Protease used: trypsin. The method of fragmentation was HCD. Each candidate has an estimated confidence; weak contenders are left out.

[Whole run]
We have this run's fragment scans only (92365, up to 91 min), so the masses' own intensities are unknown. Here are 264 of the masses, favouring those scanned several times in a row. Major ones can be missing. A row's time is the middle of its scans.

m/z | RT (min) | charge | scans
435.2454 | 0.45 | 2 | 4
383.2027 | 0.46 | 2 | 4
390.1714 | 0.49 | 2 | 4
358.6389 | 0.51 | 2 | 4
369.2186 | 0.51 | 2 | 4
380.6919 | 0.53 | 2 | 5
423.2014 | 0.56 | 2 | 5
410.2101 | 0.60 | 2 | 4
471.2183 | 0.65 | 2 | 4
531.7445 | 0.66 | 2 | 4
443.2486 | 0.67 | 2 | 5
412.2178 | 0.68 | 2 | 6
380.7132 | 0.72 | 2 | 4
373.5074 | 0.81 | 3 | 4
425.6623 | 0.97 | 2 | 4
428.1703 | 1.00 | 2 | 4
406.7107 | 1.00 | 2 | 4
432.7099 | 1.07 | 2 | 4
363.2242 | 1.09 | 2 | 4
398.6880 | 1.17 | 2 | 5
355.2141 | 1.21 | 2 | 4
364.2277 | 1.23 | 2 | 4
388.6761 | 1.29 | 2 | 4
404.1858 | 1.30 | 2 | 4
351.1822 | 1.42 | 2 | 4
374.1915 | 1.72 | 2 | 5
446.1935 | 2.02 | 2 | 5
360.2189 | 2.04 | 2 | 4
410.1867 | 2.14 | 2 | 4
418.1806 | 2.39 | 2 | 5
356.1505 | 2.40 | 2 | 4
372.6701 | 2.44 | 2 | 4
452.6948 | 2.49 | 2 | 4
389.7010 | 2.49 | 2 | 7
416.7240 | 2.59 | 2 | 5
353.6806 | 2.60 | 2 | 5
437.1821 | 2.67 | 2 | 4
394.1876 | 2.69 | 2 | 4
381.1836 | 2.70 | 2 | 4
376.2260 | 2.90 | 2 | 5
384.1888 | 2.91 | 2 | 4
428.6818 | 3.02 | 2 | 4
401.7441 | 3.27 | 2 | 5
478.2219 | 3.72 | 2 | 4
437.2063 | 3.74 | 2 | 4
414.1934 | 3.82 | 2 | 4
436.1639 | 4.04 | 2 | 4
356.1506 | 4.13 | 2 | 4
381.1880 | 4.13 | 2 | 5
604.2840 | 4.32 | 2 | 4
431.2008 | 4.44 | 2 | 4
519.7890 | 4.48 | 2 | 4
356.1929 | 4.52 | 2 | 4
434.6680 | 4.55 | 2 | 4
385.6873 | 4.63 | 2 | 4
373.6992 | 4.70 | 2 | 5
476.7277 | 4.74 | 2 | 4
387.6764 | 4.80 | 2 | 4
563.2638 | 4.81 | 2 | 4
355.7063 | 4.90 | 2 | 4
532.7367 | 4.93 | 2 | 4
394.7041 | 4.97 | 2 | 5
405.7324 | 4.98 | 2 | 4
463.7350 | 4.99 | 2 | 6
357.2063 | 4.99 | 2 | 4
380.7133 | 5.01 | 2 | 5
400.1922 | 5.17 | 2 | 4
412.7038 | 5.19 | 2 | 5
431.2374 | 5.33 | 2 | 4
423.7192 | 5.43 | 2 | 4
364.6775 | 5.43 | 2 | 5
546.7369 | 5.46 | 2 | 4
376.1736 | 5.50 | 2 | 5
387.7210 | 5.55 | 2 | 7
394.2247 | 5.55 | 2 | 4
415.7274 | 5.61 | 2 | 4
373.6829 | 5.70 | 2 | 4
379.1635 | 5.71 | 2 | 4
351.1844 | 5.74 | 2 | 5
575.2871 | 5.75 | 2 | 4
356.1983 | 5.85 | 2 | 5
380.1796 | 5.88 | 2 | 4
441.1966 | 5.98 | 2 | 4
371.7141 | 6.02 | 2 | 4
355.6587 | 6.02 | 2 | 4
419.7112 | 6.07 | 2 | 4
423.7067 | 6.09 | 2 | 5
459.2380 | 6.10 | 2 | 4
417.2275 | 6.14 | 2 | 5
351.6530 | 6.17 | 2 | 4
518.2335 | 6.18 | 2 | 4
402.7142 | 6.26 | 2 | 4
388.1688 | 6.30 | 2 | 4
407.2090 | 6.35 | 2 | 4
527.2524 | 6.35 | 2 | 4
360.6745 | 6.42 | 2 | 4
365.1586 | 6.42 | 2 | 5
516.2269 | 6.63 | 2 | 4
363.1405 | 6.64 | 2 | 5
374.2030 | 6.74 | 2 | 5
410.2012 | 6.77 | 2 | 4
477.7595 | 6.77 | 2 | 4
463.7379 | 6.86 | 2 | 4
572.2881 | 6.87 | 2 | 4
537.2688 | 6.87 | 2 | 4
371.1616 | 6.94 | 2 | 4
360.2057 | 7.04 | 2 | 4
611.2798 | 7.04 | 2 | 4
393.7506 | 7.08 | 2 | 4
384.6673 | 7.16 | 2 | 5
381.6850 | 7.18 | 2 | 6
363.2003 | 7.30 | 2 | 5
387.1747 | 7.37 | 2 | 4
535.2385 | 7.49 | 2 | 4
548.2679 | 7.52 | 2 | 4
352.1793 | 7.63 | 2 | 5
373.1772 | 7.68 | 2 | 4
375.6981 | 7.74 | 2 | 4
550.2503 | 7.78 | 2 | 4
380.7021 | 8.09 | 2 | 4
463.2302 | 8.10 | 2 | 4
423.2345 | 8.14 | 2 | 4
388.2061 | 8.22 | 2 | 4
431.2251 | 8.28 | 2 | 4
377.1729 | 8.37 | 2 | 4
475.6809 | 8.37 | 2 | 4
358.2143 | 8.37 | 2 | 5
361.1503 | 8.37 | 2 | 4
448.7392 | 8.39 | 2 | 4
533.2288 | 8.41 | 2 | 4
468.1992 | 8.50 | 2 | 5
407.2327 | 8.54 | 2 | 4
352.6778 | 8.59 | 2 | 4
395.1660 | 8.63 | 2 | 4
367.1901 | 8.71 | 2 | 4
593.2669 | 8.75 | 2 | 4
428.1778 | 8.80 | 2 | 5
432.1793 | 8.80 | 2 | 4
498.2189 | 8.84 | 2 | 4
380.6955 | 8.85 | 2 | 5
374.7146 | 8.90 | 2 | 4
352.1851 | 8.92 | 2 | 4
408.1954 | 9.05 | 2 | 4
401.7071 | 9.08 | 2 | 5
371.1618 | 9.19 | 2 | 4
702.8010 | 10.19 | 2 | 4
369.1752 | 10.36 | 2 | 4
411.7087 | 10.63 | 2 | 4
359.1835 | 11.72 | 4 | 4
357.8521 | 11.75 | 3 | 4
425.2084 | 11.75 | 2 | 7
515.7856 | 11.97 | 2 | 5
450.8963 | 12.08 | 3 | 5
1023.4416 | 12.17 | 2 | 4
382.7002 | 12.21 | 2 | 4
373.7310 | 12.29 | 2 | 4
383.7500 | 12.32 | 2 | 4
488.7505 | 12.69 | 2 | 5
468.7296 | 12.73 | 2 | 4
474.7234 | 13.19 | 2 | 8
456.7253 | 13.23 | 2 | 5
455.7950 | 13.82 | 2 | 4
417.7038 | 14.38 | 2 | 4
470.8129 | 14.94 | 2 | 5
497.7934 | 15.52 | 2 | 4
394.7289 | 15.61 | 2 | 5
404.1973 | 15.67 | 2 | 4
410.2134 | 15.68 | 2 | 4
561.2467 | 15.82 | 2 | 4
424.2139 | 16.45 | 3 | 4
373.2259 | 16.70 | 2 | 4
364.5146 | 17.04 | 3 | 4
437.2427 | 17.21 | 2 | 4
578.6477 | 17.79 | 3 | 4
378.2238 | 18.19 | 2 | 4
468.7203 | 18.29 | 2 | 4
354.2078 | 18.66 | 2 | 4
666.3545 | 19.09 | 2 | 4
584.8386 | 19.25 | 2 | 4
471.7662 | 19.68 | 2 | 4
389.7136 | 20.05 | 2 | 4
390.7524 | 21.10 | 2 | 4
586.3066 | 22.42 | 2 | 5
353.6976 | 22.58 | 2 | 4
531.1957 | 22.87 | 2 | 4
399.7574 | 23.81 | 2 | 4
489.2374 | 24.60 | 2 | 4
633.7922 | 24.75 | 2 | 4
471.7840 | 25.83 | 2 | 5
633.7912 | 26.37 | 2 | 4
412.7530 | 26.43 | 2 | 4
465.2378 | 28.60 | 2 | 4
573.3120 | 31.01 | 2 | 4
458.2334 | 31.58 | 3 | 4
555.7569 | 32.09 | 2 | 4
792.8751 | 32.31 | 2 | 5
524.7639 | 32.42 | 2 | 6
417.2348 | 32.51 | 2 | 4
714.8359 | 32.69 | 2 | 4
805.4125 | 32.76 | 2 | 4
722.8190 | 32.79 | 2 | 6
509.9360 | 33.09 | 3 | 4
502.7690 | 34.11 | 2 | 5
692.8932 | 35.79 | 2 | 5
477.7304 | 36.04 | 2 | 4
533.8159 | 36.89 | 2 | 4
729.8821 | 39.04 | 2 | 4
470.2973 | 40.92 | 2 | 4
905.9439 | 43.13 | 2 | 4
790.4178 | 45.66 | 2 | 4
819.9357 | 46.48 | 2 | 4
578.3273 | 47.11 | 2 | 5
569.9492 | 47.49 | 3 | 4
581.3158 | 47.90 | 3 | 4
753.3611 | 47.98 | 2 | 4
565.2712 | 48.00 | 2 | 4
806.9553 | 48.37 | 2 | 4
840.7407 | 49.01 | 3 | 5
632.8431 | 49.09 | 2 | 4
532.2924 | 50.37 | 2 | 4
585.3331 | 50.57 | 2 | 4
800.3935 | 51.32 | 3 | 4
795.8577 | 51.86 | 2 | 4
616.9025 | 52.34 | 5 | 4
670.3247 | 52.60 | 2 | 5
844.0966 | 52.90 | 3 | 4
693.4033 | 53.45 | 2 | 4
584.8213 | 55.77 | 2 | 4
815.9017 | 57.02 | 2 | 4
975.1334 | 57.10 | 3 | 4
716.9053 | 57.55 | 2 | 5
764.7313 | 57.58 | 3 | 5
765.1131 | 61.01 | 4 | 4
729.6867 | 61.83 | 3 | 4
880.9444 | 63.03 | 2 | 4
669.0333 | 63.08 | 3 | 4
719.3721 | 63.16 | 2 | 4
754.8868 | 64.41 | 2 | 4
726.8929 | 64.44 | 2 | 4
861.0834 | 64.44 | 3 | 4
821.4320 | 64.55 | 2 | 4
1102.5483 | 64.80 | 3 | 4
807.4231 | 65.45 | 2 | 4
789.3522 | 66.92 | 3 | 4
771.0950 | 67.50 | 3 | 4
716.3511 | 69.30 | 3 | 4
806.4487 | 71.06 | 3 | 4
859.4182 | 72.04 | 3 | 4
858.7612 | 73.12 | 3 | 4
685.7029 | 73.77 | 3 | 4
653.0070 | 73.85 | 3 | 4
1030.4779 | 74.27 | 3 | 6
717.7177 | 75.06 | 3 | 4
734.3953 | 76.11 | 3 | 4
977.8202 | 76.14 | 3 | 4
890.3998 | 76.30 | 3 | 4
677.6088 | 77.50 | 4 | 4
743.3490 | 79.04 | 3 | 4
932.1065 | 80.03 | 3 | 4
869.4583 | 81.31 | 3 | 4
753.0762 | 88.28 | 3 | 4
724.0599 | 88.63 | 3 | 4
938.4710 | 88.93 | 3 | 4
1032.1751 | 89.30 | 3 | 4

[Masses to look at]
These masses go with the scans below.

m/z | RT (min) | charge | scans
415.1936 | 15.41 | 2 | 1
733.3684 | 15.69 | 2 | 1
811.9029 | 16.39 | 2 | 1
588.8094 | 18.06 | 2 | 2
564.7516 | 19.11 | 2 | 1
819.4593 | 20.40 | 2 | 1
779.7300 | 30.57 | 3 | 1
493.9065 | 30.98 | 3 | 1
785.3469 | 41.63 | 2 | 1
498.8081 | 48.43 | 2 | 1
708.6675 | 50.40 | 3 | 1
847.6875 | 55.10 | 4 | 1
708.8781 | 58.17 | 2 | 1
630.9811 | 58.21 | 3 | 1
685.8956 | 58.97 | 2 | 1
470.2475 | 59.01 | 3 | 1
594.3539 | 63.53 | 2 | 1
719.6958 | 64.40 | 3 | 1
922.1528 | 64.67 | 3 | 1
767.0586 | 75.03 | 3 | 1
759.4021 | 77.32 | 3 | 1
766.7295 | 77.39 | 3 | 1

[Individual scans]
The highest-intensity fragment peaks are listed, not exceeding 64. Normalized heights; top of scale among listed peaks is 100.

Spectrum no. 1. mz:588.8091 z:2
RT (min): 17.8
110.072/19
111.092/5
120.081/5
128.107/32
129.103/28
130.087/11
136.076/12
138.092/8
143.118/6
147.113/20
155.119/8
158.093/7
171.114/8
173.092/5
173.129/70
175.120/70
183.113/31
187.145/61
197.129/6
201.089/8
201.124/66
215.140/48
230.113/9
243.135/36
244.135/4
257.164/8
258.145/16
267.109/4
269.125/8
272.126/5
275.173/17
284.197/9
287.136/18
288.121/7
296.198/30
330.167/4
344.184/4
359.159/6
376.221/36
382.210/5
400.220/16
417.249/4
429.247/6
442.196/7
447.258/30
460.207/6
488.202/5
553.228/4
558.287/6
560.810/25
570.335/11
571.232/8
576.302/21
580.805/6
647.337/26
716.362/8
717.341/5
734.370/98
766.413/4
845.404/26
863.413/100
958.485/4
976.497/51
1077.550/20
Peak assignments: 147.113 (y1), 275.173 (y2), 376.221 (y3), 447.258 (y4), 576.302 (y5), 647.337 (y6), 734.370 (y7), 863.413 (y8), 976.497 (y9), 1077.550 (y10), 201.124 (b2), 129.103 (y1-18), 130.087 (y1-17), 257.164 (y2-18), 258.145 (y2-17), 429.247 (y4-18), 558.287 (y5-18), 716.362 (y7-18), 717.341 (y7-17), 845.404 (y8-18), 958.485 (y9-18), 183.113 (b2-18), 296.198 (b3-18), 173.129 (a2), 173.092 (int. AT), 187.145 (int. TI-28), 197.129 (int. TI-18), 201.089 (int. AE), 215.140 (int. TI), 230.113 (int. TQ), 243.135 (int. IE), 272.126 (int. AEA), 288.121 (int. ESA), 330.167 (int. IES), 344.184 (int. TIE), 359.159 (int. SAEA)
Peptide call: VTIESAEATQK
Certainty: 99%
Next best: none

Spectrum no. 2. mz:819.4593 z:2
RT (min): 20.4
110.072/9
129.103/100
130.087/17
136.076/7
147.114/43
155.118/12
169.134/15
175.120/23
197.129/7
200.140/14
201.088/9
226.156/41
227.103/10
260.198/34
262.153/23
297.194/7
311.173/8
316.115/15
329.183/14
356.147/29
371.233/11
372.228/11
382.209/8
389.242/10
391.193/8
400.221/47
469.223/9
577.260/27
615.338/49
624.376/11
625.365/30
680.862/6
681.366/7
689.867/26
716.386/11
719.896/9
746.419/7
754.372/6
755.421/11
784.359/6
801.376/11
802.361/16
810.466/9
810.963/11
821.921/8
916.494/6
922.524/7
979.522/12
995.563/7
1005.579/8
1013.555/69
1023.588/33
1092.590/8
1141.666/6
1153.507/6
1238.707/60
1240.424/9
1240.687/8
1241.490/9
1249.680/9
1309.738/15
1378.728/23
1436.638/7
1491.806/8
Peak assignments: 147.114 (y1), 260.198 (y2), 389.242 (y3), 615.338 (y5), 716.386 (y6), 916.494 (y8), 1013.555 (y9), 1238.707 (y11), 1309.738 (y12), 719.896 (y13(2+)), 755.421 (y14(2+)), 200.140 (b2), 329.183 (b3), 400.221 (b4), 625.365 (b6), 1023.588 (b10), 1249.680 (b12), 1378.728 (b13), 689.867 (b13(2+)), 1491.806 (b14), 746.419 (b14(2+)), 129.103 (y1-18), 130.087 (y1-17), 371.233 (y3-18), 311.173 (b3-18), 382.209 (b4-18), 1005.579 (b10-18), 680.862 (b13-18(2+)), 372.228 (a4), 810.466 (precursor-18(2+)), 201.088 (int. AE), 226.156 (int. PK), 227.103 (int. PE), 297.194 (int. APK), 356.147 (int. PEE), 624.376 (int. PKPSLT), 681.366 (b13-18(2+) iso1), 810.963 (precursor-18(2+) iso1)
Peptide call: KAEAPKPSLTPEEIK
Certainty: 99%
Next best: none

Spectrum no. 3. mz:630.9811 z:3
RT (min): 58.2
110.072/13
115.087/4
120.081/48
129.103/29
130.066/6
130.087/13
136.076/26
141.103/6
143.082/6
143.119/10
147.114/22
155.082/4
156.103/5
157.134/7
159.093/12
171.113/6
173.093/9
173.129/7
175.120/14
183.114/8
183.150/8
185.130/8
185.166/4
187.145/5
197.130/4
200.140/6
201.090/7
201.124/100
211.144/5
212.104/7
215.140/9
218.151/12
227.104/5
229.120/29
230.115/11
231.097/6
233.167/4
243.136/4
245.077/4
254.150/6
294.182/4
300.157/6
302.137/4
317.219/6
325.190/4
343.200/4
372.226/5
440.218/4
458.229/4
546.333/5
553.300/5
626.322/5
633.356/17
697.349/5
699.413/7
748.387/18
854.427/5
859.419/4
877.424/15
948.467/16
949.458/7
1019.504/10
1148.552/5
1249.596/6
Peak assignments: 147.114 (y1), 218.151 (y2), 317.219 (y3), 546.333 (y5), 633.356 (y6), 748.387 (y7), 877.424 (y8), 948.467 (y9), 1019.504 (y10), 1148.552 (y11), 1249.596 (y12), 229.120 (b2), 300.157 (b3), 458.229 (b5), 129.103 (y1-18), 130.087 (y1-17), 200.140 (y2-18), 859.419 (y8-18), 440.218 (b5-18), 553.300 (b6-18), 854.427 (b9-18), 201.124 (a2), 115.087 (int. AA-28), 143.082 (int. AA), 143.119 (int. VA-28), 155.082 (int. AT-18), 157.134 (int. IA-28), 171.113 (int. VA), 173.093 (int. AT), 185.130 (int. IA), 187.145 (int. TL-28), 197.130 (int. TL-18), 201.090 (int. EA), 212.104 (int. TQ-18), 215.140 (int. TL), 230.115 (int. TQ), 231.097 (int. TE), 245.077 (int. ED), 302.137 (int. ATE), 343.200 (int. IAGT)
Peptide call: DIAGTLATEAAEDSTQVAK
Certainty: 99%
Next best: none

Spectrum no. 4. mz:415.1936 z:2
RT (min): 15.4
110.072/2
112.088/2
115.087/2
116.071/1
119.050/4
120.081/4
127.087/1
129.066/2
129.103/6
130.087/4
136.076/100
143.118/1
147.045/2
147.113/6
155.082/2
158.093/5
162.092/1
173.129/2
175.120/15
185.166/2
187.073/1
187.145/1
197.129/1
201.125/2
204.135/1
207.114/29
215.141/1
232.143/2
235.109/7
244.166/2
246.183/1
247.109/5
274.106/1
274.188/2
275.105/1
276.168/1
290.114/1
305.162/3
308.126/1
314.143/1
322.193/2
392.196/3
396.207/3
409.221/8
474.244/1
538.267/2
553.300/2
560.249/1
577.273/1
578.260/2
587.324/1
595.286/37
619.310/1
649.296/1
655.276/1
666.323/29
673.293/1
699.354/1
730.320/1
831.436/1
Peak assignments: 175.120 (y1), 322.193 (y2), 409.221 (y3), 538.267 (y4), 595.286 (y5), 666.323 (y6), 235.109 (b2), 655.276 (b6), 158.093 (y1-17), 305.162 (y2-17), 392.196 (y3-17), 577.273 (y5-18), 578.260 (y5-17), 649.296 (y6-17), 207.114 (a2), 129.066 (int. AG), 187.073 (int. GE), 274.106 (int. GES), 112.088 (immonium R-17), 120.081 (immonium F), 136.076 (immonium Y)
Peptide call: YAGESFR
Certainty: 99%
Next best: none

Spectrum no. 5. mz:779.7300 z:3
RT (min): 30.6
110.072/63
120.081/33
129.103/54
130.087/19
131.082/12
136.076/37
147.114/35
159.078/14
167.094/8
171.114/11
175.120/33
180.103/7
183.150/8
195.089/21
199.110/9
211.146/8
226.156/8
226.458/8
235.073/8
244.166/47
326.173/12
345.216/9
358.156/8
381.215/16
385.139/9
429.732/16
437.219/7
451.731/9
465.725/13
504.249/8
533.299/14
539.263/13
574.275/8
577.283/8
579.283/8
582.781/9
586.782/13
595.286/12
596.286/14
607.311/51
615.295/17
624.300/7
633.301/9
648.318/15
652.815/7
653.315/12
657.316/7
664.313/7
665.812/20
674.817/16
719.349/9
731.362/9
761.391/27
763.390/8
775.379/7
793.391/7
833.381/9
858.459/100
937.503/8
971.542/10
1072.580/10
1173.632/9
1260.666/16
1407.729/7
Peak assignments: 147.114 (y1), 244.166 (y2), 345.216 (y3), 533.299 (y5), 648.318 (y6), 761.391 (y7), 858.459 (y8), 429.732 (y8(2+)), 971.542 (y9), 1072.580 (y10), 1173.632 (y11), 1260.666 (y12), 1407.729 (y13), 159.078 (b2), 595.286 (b6), 793.391 (b8), 465.725 (b9(2+)), 539.263 (b10(2+)), 582.781 (b11(2+)), 633.301 (b12(2+)), 129.103 (y1-18), 130.087 (y1-17), 226.156 (y2-18), 577.283 (b6-18), 775.379 (b8-18), 624.300 (b12-18(2+)), 674.817 (b13-18(2+)), 731.362 (b14-18(2+)), 131.082 (a2), 171.114 (int. PT-28), 183.150 (int. IP-28), 199.110 (int. PT), 211.146 (int. IP), 326.173 (int. PLD), 437.219 (int. PTHT), 110.072 (immonium H), 120.081 (immonium F)
Peptide call: ASPTHTPTHFSTTIPLDSTTPK
Certainty: 99%
Next best: none

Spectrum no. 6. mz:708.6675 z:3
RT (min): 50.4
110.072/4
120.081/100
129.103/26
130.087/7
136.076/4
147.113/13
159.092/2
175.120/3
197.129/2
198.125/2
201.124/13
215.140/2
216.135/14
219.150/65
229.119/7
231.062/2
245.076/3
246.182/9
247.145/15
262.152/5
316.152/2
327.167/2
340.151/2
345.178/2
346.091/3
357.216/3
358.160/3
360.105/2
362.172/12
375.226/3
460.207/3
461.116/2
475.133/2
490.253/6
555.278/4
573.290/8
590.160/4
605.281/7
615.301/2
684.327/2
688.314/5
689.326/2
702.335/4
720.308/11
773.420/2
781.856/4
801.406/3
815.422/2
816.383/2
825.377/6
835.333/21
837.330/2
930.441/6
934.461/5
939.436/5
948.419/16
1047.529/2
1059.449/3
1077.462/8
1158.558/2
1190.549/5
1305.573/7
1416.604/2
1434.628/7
Peak assignments: 147.113 (y1), 246.182 (y2), 375.226 (y3), 490.253 (y4), 605.281 (y5), 720.308 (y6), 835.333 (y7), 948.419 (y8), 1077.462 (y9), 1190.549 (y10), 1305.573 (y11), 1434.628 (y12), 781.856 (y13(2+)), 825.377 (y14(2+)), 939.436 (y16(2+)), 247.145 (b2), 362.172 (b3), 934.461 (b8), 129.103 (y1-18), 130.087 (y1-17), 357.216 (y3-18), 1059.449 (y9-18), 1416.604 (y12-18), 219.150 (a2), 198.125 (int. SK-18), 201.124 (int. IS), 216.135 (int. SK), 229.119 (int. DI), 231.062 (int. DD), 245.076 (int. ED), 316.152 (int. DIS), 327.167 (int. SKE-18), 340.151 (int. EDL-18), 345.178 (int. SKE), 346.091 (int. DDD), 358.160 (int. EDL), 360.105 (int. DDE), 460.207 (int. SKED), 461.116 (int. DDDD), 475.133 (int. DDDE), 120.081 (immonium F)
Peptide call: FVDISKEDLELDDDDEVK
Certainty: 99%
Next best: none

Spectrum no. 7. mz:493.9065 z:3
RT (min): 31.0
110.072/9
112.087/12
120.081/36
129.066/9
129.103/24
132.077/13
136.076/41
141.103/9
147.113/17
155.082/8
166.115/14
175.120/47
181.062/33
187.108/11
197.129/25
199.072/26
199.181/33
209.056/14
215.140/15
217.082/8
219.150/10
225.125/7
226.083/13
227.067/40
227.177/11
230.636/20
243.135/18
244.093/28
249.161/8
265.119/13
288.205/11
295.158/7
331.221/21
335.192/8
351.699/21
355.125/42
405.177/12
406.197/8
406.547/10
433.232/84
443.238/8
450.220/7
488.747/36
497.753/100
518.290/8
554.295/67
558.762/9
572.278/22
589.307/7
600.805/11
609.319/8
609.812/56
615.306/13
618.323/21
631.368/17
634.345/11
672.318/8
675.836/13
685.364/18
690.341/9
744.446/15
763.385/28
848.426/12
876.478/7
Peak assignments: 175.120 (y1), 331.221 (y2), 166.115 (y2(2+)), 230.636 (y3(2+)), 589.307 (y4), 295.158 (y4(2+)), 351.699 (y5(2+)), 433.232 (y6(2+)), 497.753 (y7(2+)), 554.295 (y8(2+)), 618.323 (y9(2+)), 675.836 (y10(2+)), 443.238 (y3-17), 572.278 (y4-17), 685.364 (y5-17), 848.426 (y6-17), 488.747 (y7-18(2+)), 609.319 (y9-18(2+)), 609.812 (y9-17(2+)), 227.067 (b2-18), 355.125 (b3-18), 217.082 (a2), 215.140 (int. LE-28), 225.125 (int. LE-18), 243.135 (int. LE), 244.093 (int. DQ), 406.197 (int. LEY), 112.087 (immonium R-17), 136.076 (immonium Y)
Peptide call: EDQLEYLEERR
Certainty: 99%
Next best: none

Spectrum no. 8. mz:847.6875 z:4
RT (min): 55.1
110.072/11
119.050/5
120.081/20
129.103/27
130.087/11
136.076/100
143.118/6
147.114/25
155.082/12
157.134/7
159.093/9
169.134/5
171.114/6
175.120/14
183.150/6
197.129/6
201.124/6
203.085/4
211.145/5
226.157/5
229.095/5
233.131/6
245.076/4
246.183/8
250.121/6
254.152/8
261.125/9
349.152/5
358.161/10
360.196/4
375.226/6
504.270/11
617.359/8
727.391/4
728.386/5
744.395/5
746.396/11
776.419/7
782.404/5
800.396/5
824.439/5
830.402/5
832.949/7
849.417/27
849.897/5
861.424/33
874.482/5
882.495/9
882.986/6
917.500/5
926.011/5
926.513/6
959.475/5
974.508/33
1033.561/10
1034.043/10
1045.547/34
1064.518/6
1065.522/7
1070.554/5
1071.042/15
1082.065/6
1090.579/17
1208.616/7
Peak assignments: 147.114 (y1), 246.183 (y2), 375.226 (y3), 504.270 (y4), 617.359 (y5), 746.396 (y6), 861.424 (y7), 974.508 (y8), 1045.547 (y9), 1208.616 (y10), 261.125 (b2), 360.196 (b3), 832.949 (b14(2+)), 882.495 (b15(2+)), 926.011 (b16(2+)), 1033.561 (b18(2+)), 1090.579 (b19(2+)), 727.391 (b19(3+)), 129.103 (y1-18), 130.087 (y1-17), 728.386 (y6-18), 824.439 (b14-17(2+)), 917.500 (b16-17(2+)), 1082.065 (b19-17(2+)), 233.131 (a2), 169.134 (int. PV-28), 197.129 (int. PV), 229.095 (int. NN), 349.152 (int. NYA), 358.161 (int. LDE), 120.081 (immonium F), 136.076 (immonium Y), 926.513 (b16(2+) iso1)
Peptide call: YPVVVRFNKVNYANVSTNNYALDEIEEVK
Certainty: 99%
Next best: none

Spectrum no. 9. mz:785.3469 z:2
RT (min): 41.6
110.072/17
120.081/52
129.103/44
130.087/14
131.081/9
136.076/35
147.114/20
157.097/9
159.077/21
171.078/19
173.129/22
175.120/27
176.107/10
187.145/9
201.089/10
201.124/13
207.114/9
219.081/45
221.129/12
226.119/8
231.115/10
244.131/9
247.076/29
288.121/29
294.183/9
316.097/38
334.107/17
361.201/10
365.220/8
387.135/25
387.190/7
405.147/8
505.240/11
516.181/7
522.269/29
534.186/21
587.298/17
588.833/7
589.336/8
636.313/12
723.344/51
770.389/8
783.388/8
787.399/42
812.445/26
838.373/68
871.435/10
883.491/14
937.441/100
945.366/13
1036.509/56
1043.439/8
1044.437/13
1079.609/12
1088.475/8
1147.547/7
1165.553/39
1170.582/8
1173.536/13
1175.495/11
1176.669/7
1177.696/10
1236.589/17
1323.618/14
Peak assignments: 175.120 (y1), 522.269 (y4), 636.313 (y5), 723.344 (y6), 838.373 (y7), 937.441 (y8), 1036.509 (y9), 1165.553 (y10), 1236.589 (y11), 1323.618 (y12), 247.076 (b2), 334.107 (b3), 405.147 (b4), 534.186 (b5), 505.240 (y4-17), 1147.547 (y10-18), 316.097 (b3-18), 387.135 (b4-18), 516.181 (b5-18), 219.081 (a2), 131.081 (int. SA-28), 159.077 (int. SA), 201.089 (int. AE), 288.121 (int. SAE), 387.190 (int. SAEV), 136.076 (immonium Y)
Peptide call: DMSAEVVDSNPYSR
Certainty: 99%
Next best: none

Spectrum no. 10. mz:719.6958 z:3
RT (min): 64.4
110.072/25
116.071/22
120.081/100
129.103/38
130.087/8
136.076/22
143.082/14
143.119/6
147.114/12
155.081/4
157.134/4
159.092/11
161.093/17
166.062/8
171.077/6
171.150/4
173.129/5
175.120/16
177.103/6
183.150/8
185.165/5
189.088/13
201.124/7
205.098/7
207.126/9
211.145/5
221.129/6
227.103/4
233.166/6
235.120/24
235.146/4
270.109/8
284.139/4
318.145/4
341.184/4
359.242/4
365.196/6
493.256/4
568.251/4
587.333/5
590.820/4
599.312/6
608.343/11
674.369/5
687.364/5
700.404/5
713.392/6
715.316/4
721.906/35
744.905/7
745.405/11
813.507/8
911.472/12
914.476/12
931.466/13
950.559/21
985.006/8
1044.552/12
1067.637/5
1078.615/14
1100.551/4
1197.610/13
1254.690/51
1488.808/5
Peak assignments: 175.120 (y1), 359.242 (y3), 674.369 (y5), 745.405 (y6), 931.466 (y8), 1044.552 (y9), 1254.690 (y11), 1488.808 (y13), 744.905 (y13(2+)), 911.472 (y16(2+)), 985.006 (y17(2+)), 189.088 (b2), 171.077 (b2-18), 318.145 (b3-18), 161.093 (a2), 177.103 (int. FG-28), 183.150 (int. PI-28), 205.098 (int. FG), 207.126 (int. PH-28), 211.145 (int. PI), 227.103 (int. EP), 235.120 (int. PH), 110.072 (immonium H), 120.081 (immonium F), 159.092 (immonium W)
Peptide call: STFGFEPHPIIGEAWEALR
Certainty: 99%
Next best: none

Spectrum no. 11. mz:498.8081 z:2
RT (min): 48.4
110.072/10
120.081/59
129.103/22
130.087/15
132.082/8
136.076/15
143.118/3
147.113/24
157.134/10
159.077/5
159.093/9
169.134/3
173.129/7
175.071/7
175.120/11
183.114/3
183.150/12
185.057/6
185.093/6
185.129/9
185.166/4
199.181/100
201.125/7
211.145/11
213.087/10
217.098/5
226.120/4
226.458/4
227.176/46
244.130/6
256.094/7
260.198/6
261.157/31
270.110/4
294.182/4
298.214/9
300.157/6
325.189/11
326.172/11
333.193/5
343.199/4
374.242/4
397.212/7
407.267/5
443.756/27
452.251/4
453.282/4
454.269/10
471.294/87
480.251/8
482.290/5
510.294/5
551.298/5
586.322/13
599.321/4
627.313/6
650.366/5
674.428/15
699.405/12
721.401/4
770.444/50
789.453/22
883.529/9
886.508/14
Peak assignments: 147.113 (y1), 261.157 (y2), 374.242 (y3), 471.294 (y4), 586.322 (y5), 699.405 (y6), 770.444 (y7), 883.529 (y8), 227.176 (b2), 298.214 (b3), 129.103 (y1-18), 130.087 (y1-17), 244.130 (y2-17), 453.282 (y4-18), 454.269 (y4-17), 199.181 (a2), 157.134 (int. LA-28), 183.150 (int. PL-28), 185.093 (int. DP-28), 185.129 (int. LA), 211.145 (int. PL), 213.087 (int. DP), 300.157 (int. ALD), 325.189 (int. PLN), 326.172 (int. LDP), 397.212 (int. ALDP)
Peptide call: LLALDPLNK
Certainty: 99%
Next best: none

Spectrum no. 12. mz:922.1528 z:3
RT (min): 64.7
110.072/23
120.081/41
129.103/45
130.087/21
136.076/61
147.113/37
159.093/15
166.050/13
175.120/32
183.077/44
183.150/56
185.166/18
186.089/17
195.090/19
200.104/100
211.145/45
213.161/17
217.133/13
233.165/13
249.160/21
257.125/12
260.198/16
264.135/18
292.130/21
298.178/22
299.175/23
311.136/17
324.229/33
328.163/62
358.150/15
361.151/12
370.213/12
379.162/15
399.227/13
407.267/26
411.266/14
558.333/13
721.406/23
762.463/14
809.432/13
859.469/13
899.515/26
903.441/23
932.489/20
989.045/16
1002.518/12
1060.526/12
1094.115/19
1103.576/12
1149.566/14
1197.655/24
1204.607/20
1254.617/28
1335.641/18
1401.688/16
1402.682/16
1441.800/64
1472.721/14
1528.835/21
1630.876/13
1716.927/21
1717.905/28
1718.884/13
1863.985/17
Peak assignments: 147.113 (y1), 260.198 (y2), 407.267 (y3), 762.463 (y6), 899.515 (y7), 1441.800 (y12), 721.406 (y12(2+)), 1528.835 (y13), 1716.927 (y15), 1863.985 (y16), 932.489 (y16(2+)), 989.045 (y17(2+)), 1094.115 (y19(2+)), 200.104 (b2), 328.163 (b3), 129.103 (y1-18), 130.087 (y1-17), 183.077 (b2-17), 311.136 (b3-17), 183.150 (int. PI-28), 211.145 (int. PI), 257.125 (int. QQ), 264.135 (int. QY-28), 292.130 (int. QY), 298.178 (int. SPI), 299.175 (int. GLQ), 324.229 (int. PIL), 361.151 (int. QYS-18), 379.162 (int. QYS), 558.333 (int. PILFS), 110.072 (immonium H), 120.081 (immonium F), 136.076 (immonium Y)
Peptide call: AQQYSPILFSTSPFGLQHQQVFLK
Certainty: 99%
Next best: none

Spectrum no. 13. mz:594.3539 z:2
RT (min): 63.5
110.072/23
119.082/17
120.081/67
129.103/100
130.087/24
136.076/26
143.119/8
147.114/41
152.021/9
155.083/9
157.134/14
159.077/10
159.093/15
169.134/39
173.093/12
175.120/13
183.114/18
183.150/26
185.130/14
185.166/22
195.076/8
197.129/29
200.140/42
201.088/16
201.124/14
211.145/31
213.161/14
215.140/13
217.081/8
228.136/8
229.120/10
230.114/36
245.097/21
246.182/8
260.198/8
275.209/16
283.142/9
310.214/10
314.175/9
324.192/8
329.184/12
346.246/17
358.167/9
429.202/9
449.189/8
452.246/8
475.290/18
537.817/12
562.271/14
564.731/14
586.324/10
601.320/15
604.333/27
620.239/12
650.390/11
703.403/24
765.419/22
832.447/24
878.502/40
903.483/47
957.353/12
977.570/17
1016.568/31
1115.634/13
Peak assignments: 147.114 (y1), 246.182 (y2), 650.390 (y6), 765.419 (y7), 878.502 (y8), 977.570 (y9), 537.817 (y10(2+)), 211.145 (b2), 310.214 (b3), 129.103 (y1-18), 130.087 (y1-17), 183.150 (a2), 120.081 (immonium F)
Peptide call: LPVLDGSFLVK
Certainty: 99%
Next best: none

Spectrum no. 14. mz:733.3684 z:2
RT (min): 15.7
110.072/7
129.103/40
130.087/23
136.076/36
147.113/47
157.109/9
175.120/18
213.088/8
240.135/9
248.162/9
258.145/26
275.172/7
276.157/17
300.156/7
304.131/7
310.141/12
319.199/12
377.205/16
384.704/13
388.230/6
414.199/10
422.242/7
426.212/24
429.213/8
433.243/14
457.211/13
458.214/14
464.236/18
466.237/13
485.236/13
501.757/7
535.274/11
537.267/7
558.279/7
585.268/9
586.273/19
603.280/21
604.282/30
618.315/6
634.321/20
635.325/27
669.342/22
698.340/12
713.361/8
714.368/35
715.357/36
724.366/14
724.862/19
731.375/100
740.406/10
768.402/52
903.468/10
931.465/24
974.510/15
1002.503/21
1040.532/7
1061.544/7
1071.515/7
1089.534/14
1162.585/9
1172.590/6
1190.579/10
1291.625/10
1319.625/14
Peak assignments: 147.113 (y1), 276.157 (y2), 377.205 (y3), 464.236 (y4), 535.274 (y5), 698.340 (y6), 1040.532 (y10), 426.212 (b4), 768.402 (b8), 384.704 (b8(2+)), 931.465 (b9), 466.237 (b9(2+)), 1002.503 (b10), 501.757 (b10(2+)), 1089.534 (b11), 1190.579 (b12), 1319.625 (b13), 129.103 (y1-18), 130.087 (y1-17), 258.145 (y2-18), 1291.625 (y13-18), 1071.515 (b11-18), 740.406 (a8), 903.468 (a9), 974.510 (a10), 1061.544 (a11), 1162.585 (a12), 724.366 (precursor-18(2+)), 724.862 (precursor-17(2+)), 136.076 (immonium Y)
Peptide call: RPGDATAVYASTEK
Certainty: 99%
Next best: none

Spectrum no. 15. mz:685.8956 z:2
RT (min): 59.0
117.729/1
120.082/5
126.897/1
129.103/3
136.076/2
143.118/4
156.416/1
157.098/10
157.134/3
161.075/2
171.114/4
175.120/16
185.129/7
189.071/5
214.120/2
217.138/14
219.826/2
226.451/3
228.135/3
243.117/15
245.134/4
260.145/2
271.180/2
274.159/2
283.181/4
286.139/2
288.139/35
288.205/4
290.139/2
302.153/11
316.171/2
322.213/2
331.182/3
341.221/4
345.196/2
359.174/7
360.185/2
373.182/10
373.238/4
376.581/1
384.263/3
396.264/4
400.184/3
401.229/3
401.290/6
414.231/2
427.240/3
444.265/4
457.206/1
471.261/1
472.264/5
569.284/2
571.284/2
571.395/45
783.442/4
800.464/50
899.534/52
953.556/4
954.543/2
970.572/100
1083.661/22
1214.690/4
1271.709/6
Peak assignments: 175.120 (y1), 288.205 (y2), 401.290 (y3), 571.395 (y5), 800.464 (y7), 899.534 (y8), 970.572 (y9), 1083.661 (y10), 1214.690 (y11), 1271.709 (y12), 157.098 (b2), 288.139 (b3), 401.229 (b4), 472.264 (b5), 271.180 (y2-17), 384.263 (y3-17), 783.442 (y7-17), 953.556 (y9-17), 129.103 (a2), 260.145 (a3), 444.265 (a5), 143.118 (int. AV-28), 157.134 (int. IA-28), 161.075 (int. GM-28), 171.114 (int. AV), 185.129 (int. IA), 189.071 (int. GM), 214.120 (int. VN), 217.138 (int. MI-28), 245.134 (int. MI), 286.139 (int. DGI), 302.153 (int. GMI), 316.171 (int. MIA), 400.184 (int. AVND)
Peptide call: VGMIAVNDGILLR
Certainty: 99%
Next best: none

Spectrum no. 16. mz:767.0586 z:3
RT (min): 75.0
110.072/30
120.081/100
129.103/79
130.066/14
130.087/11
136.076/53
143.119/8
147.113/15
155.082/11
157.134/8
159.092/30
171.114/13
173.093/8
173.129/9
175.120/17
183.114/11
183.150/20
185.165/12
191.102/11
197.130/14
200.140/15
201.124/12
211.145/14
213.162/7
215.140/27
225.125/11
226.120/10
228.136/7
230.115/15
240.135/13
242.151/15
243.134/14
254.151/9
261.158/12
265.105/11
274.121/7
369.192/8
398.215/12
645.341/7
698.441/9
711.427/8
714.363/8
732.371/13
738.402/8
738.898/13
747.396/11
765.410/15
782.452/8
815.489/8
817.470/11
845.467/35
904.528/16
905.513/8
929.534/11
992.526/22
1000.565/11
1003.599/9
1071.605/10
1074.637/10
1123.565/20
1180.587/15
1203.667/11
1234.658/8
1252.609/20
Peak assignments: 147.113 (y1), 261.158 (y2), 398.215 (y3), 711.427 (y6), 782.452 (y7), 929.534 (y8), 1000.565 (y9), 1071.605 (y10), 1234.658 (y11), 228.136 (b2), 129.103 (y1-18), 130.087 (y1-17), 191.102 (y3-17(2+)), 765.410 (y7-17), 200.140 (a2), 110.072 (immonium H), 120.081 (immonium F), 136.076 (immonium Y)
Peptide call: QVGNMYTASLYAAFASLLHNK
Certainty: 70%
Next best: QVGNMYTASLYAAFASLIHNK (30%)
These differ only by I and L, which have the same mass.

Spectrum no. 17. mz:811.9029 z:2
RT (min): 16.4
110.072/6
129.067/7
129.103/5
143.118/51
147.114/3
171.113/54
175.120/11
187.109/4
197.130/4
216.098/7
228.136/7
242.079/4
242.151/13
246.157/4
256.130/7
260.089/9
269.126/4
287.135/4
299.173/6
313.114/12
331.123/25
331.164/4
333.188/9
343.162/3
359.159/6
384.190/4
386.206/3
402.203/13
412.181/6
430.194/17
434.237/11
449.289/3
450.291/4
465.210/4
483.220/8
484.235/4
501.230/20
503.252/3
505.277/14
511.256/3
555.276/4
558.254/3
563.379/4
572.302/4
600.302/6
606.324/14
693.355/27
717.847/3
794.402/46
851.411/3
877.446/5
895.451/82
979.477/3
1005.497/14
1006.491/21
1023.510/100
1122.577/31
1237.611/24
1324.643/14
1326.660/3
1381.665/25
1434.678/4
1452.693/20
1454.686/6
Peak assignments: 175.120 (y1), 246.157 (y2), 333.188 (y3), 434.237 (y4), 505.277 (y5), 606.324 (y6), 693.355 (y7), 794.402 (y8), 895.451 (y9), 1023.510 (y10), 1122.577 (y11), 1237.611 (y12), 1324.643 (y13), 1381.665 (y14), 1452.693 (y15), 171.113 (b2), 242.151 (b3), 299.173 (b4), 386.206 (b5), 501.230 (b6), 600.302 (b7), 877.446 (y9-18), 1005.497 (y10-18), 1006.491 (y10-17), 503.252 (y10-18(2+)), 1434.678 (y15-18), 717.847 (y15-18(2+)), 483.220 (b6-18), 143.118 (a2), 572.302 (a7), 129.067 (int. AG), 216.098 (int. AGS), 228.136 (int. VQ), 242.079 (int. GSD-18), 260.089 (int. GSD), 331.123 (int. AGSD), 331.164 (int. QTT), 343.162 (int. DVQ), 359.159 (int. GSDV), 430.194 (int. SDVQ)
Peptide call: AVAGSDVQTTSTATSAR
Certainty: 99%
Next best: none

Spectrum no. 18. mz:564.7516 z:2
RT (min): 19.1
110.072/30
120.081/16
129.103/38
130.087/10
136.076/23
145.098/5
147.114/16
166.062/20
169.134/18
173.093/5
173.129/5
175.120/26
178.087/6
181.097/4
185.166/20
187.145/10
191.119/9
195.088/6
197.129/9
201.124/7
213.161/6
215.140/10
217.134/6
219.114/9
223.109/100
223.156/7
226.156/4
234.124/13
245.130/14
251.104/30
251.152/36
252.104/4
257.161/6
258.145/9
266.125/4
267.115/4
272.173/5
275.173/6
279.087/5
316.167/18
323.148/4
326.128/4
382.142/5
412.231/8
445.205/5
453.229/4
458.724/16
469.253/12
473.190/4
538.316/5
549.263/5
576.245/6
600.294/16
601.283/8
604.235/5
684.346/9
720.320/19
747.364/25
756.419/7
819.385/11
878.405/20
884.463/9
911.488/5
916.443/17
Peak assignments: 147.114 (y1), 275.173 (y2), 412.231 (y3), 469.253 (y4), 600.294 (y5), 747.364 (y6), 878.405 (y7), 251.104 (b2), 382.142 (b3), 129.103 (y1-18), 130.087 (y1-17), 257.161 (y2-18), 258.145 (y2-17), 223.109 (a2), 195.088 (int. GH), 266.125 (int. HQ), 323.148 (int. GHQ), 326.128 (int. MGH), 110.072 (immonium H), 120.081 (immonium F), 136.076 (immonium Y)
Peptide call: SYMFMGHQK
Certainty: 99%
Next best: none

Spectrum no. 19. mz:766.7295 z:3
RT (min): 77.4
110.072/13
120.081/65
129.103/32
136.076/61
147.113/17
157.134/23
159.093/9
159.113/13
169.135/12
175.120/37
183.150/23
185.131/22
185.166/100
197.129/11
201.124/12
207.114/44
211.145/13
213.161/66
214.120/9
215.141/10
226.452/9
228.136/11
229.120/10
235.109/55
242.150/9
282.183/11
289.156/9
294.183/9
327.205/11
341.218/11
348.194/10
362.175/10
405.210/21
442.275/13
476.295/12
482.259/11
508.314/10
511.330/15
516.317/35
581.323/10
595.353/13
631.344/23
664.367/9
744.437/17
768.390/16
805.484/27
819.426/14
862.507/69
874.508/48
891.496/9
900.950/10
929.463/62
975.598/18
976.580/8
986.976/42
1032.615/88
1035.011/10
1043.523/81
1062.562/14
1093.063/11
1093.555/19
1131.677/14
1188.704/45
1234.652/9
Peak assignments: -
Peptide call: unknown

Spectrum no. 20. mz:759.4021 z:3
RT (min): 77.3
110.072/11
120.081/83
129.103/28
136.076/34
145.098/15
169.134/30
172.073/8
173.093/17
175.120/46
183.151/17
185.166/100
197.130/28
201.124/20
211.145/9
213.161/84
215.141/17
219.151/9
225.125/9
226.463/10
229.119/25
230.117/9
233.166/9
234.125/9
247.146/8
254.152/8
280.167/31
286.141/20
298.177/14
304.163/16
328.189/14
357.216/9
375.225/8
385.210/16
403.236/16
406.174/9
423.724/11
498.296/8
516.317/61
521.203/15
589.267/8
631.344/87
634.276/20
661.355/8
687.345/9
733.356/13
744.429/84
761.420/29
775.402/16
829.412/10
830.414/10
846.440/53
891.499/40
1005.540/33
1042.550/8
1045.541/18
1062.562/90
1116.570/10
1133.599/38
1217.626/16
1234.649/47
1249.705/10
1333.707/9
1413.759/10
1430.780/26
Peak assignments: 175.120 (y1), 304.163 (y2), 403.236 (y3), 516.317 (y4), 631.344 (y5), 744.429 (y6), 891.499 (y7), 1005.540 (y8), 1062.562 (y9), 1133.599 (y10), 1234.649 (y11), 1333.707 (y12), 1430.780 (y13), 213.161 (b2), 498.296 (b5), 661.355 (b6), 775.402 (b7), 846.440 (b8), 1045.541 (y9-17), 1116.570 (y10-17), 1217.626 (y11-17), 829.412 (b8-17), 185.166 (a2), 145.098 (int. TA-28), 169.134 (int. PV-28), 172.073 (int. GN), 173.093 (int. TA), 197.130 (int. PV), 201.124 (int. VT), 229.119 (int. LD), 230.117 (int. TAG), 280.167 (int. PVT-18), 286.141 (int. LDG), 298.177 (int. PVT), 328.189 (int. VLD), 385.210 (int. VLDG), 406.174 (int. GYNA), 120.081 (immonium F), 136.076 (immonium Y), 830.414 (b8-17 iso1)
Peptide call: IVLDGYNAPVTAGNFIDLVER
Certainty: 99%
Next best: none

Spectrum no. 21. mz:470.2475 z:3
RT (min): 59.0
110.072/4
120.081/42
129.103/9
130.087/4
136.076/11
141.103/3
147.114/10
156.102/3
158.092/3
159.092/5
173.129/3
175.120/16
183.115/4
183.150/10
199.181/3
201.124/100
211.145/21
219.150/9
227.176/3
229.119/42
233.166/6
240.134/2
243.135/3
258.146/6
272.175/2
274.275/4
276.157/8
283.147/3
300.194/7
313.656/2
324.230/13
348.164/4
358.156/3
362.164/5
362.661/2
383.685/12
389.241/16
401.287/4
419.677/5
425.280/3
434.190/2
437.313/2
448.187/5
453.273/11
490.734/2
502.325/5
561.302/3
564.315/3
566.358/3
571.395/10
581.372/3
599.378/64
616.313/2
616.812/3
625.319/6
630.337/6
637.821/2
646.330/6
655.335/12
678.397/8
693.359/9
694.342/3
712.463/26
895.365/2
Peak assignments: 175.120 (y1), 401.287 (y3), 571.395 (y5), 561.302 (y10(2+)), 655.335 (y12(2+)), 895.365 (b9), 158.092 (y1-17), 646.330 (y12-18(2+)), 129.103 (a2)
Peptide call: VGMIAVNDGILLR and a calcium ion in place of two protons (+37.947 Da), position not fixed by the fragments
Certainty: 40%
Next best: none

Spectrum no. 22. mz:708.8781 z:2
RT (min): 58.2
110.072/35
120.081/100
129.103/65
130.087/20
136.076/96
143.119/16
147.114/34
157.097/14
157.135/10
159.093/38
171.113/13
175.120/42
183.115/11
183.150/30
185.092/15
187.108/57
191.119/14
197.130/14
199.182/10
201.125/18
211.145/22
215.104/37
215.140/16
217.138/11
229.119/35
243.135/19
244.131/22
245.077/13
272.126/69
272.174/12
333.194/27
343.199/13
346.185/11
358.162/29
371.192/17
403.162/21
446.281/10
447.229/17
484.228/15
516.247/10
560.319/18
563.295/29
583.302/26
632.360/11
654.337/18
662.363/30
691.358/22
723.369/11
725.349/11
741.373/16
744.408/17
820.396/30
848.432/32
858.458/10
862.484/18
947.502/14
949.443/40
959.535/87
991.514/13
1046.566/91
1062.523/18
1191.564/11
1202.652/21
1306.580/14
Peak assignments: 175.120 (y1), 272.174 (y2), 563.295 (y5), 662.363 (y6), 862.484 (y8), 959.535 (y9), 1046.566 (y10), 1202.652 (y12), 215.104 (b2), 272.126 (b3), 371.192 (b4), 187.108 (a2), 244.131 (a3), 343.199 (a4), 120.081 (immonium F)
Peptide call: DVGVSPSIVGSFPR
Certainty: 99%
Next best: none

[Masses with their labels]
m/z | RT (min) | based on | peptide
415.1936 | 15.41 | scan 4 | YAGESFR
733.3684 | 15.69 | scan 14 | RPGDATAVYASTEK
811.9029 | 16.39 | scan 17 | AVAGSDVQTTSTATSAR
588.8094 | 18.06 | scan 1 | VTIESAEATQK
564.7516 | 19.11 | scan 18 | SYMFMGHQK
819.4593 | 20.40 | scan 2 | KAEAPKPSLTPEEIK
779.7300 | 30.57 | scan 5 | ASPTHTPTHFSTTIPLDSTTPK
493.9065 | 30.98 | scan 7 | EDQLEYLEERR
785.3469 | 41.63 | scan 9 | DMSAEVVDSNPYSR
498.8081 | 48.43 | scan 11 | LLALDPLNK
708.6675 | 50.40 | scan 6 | FVDISKEDLELDDDDEVK
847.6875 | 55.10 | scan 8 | YPVVVRFNKVNYANVSTNNYALDEIEEVK
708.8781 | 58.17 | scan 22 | DVGVSPSIVGSFPR
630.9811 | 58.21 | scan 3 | DIAGTLATEAAEDSTQVAK
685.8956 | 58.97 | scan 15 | VGMIAVNDGILLR
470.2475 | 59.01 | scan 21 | VGMIAVNDGILLR, carrying a calcium ion in place of two protons (+37.947 Da) at an undetermined site (only a guess)
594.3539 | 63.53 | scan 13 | LPVLDGSFLVK
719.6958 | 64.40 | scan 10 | STFGFEPHPIIGEAWEALR
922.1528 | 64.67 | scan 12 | AQQYSPILFSTSPFGLQHQQVFLK
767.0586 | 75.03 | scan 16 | QVGNMYTASLYAAFASLLHNK (I or L uncertain)
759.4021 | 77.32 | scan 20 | IVLDGYNAPVTAGNFIDLVER
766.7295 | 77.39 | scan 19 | unknown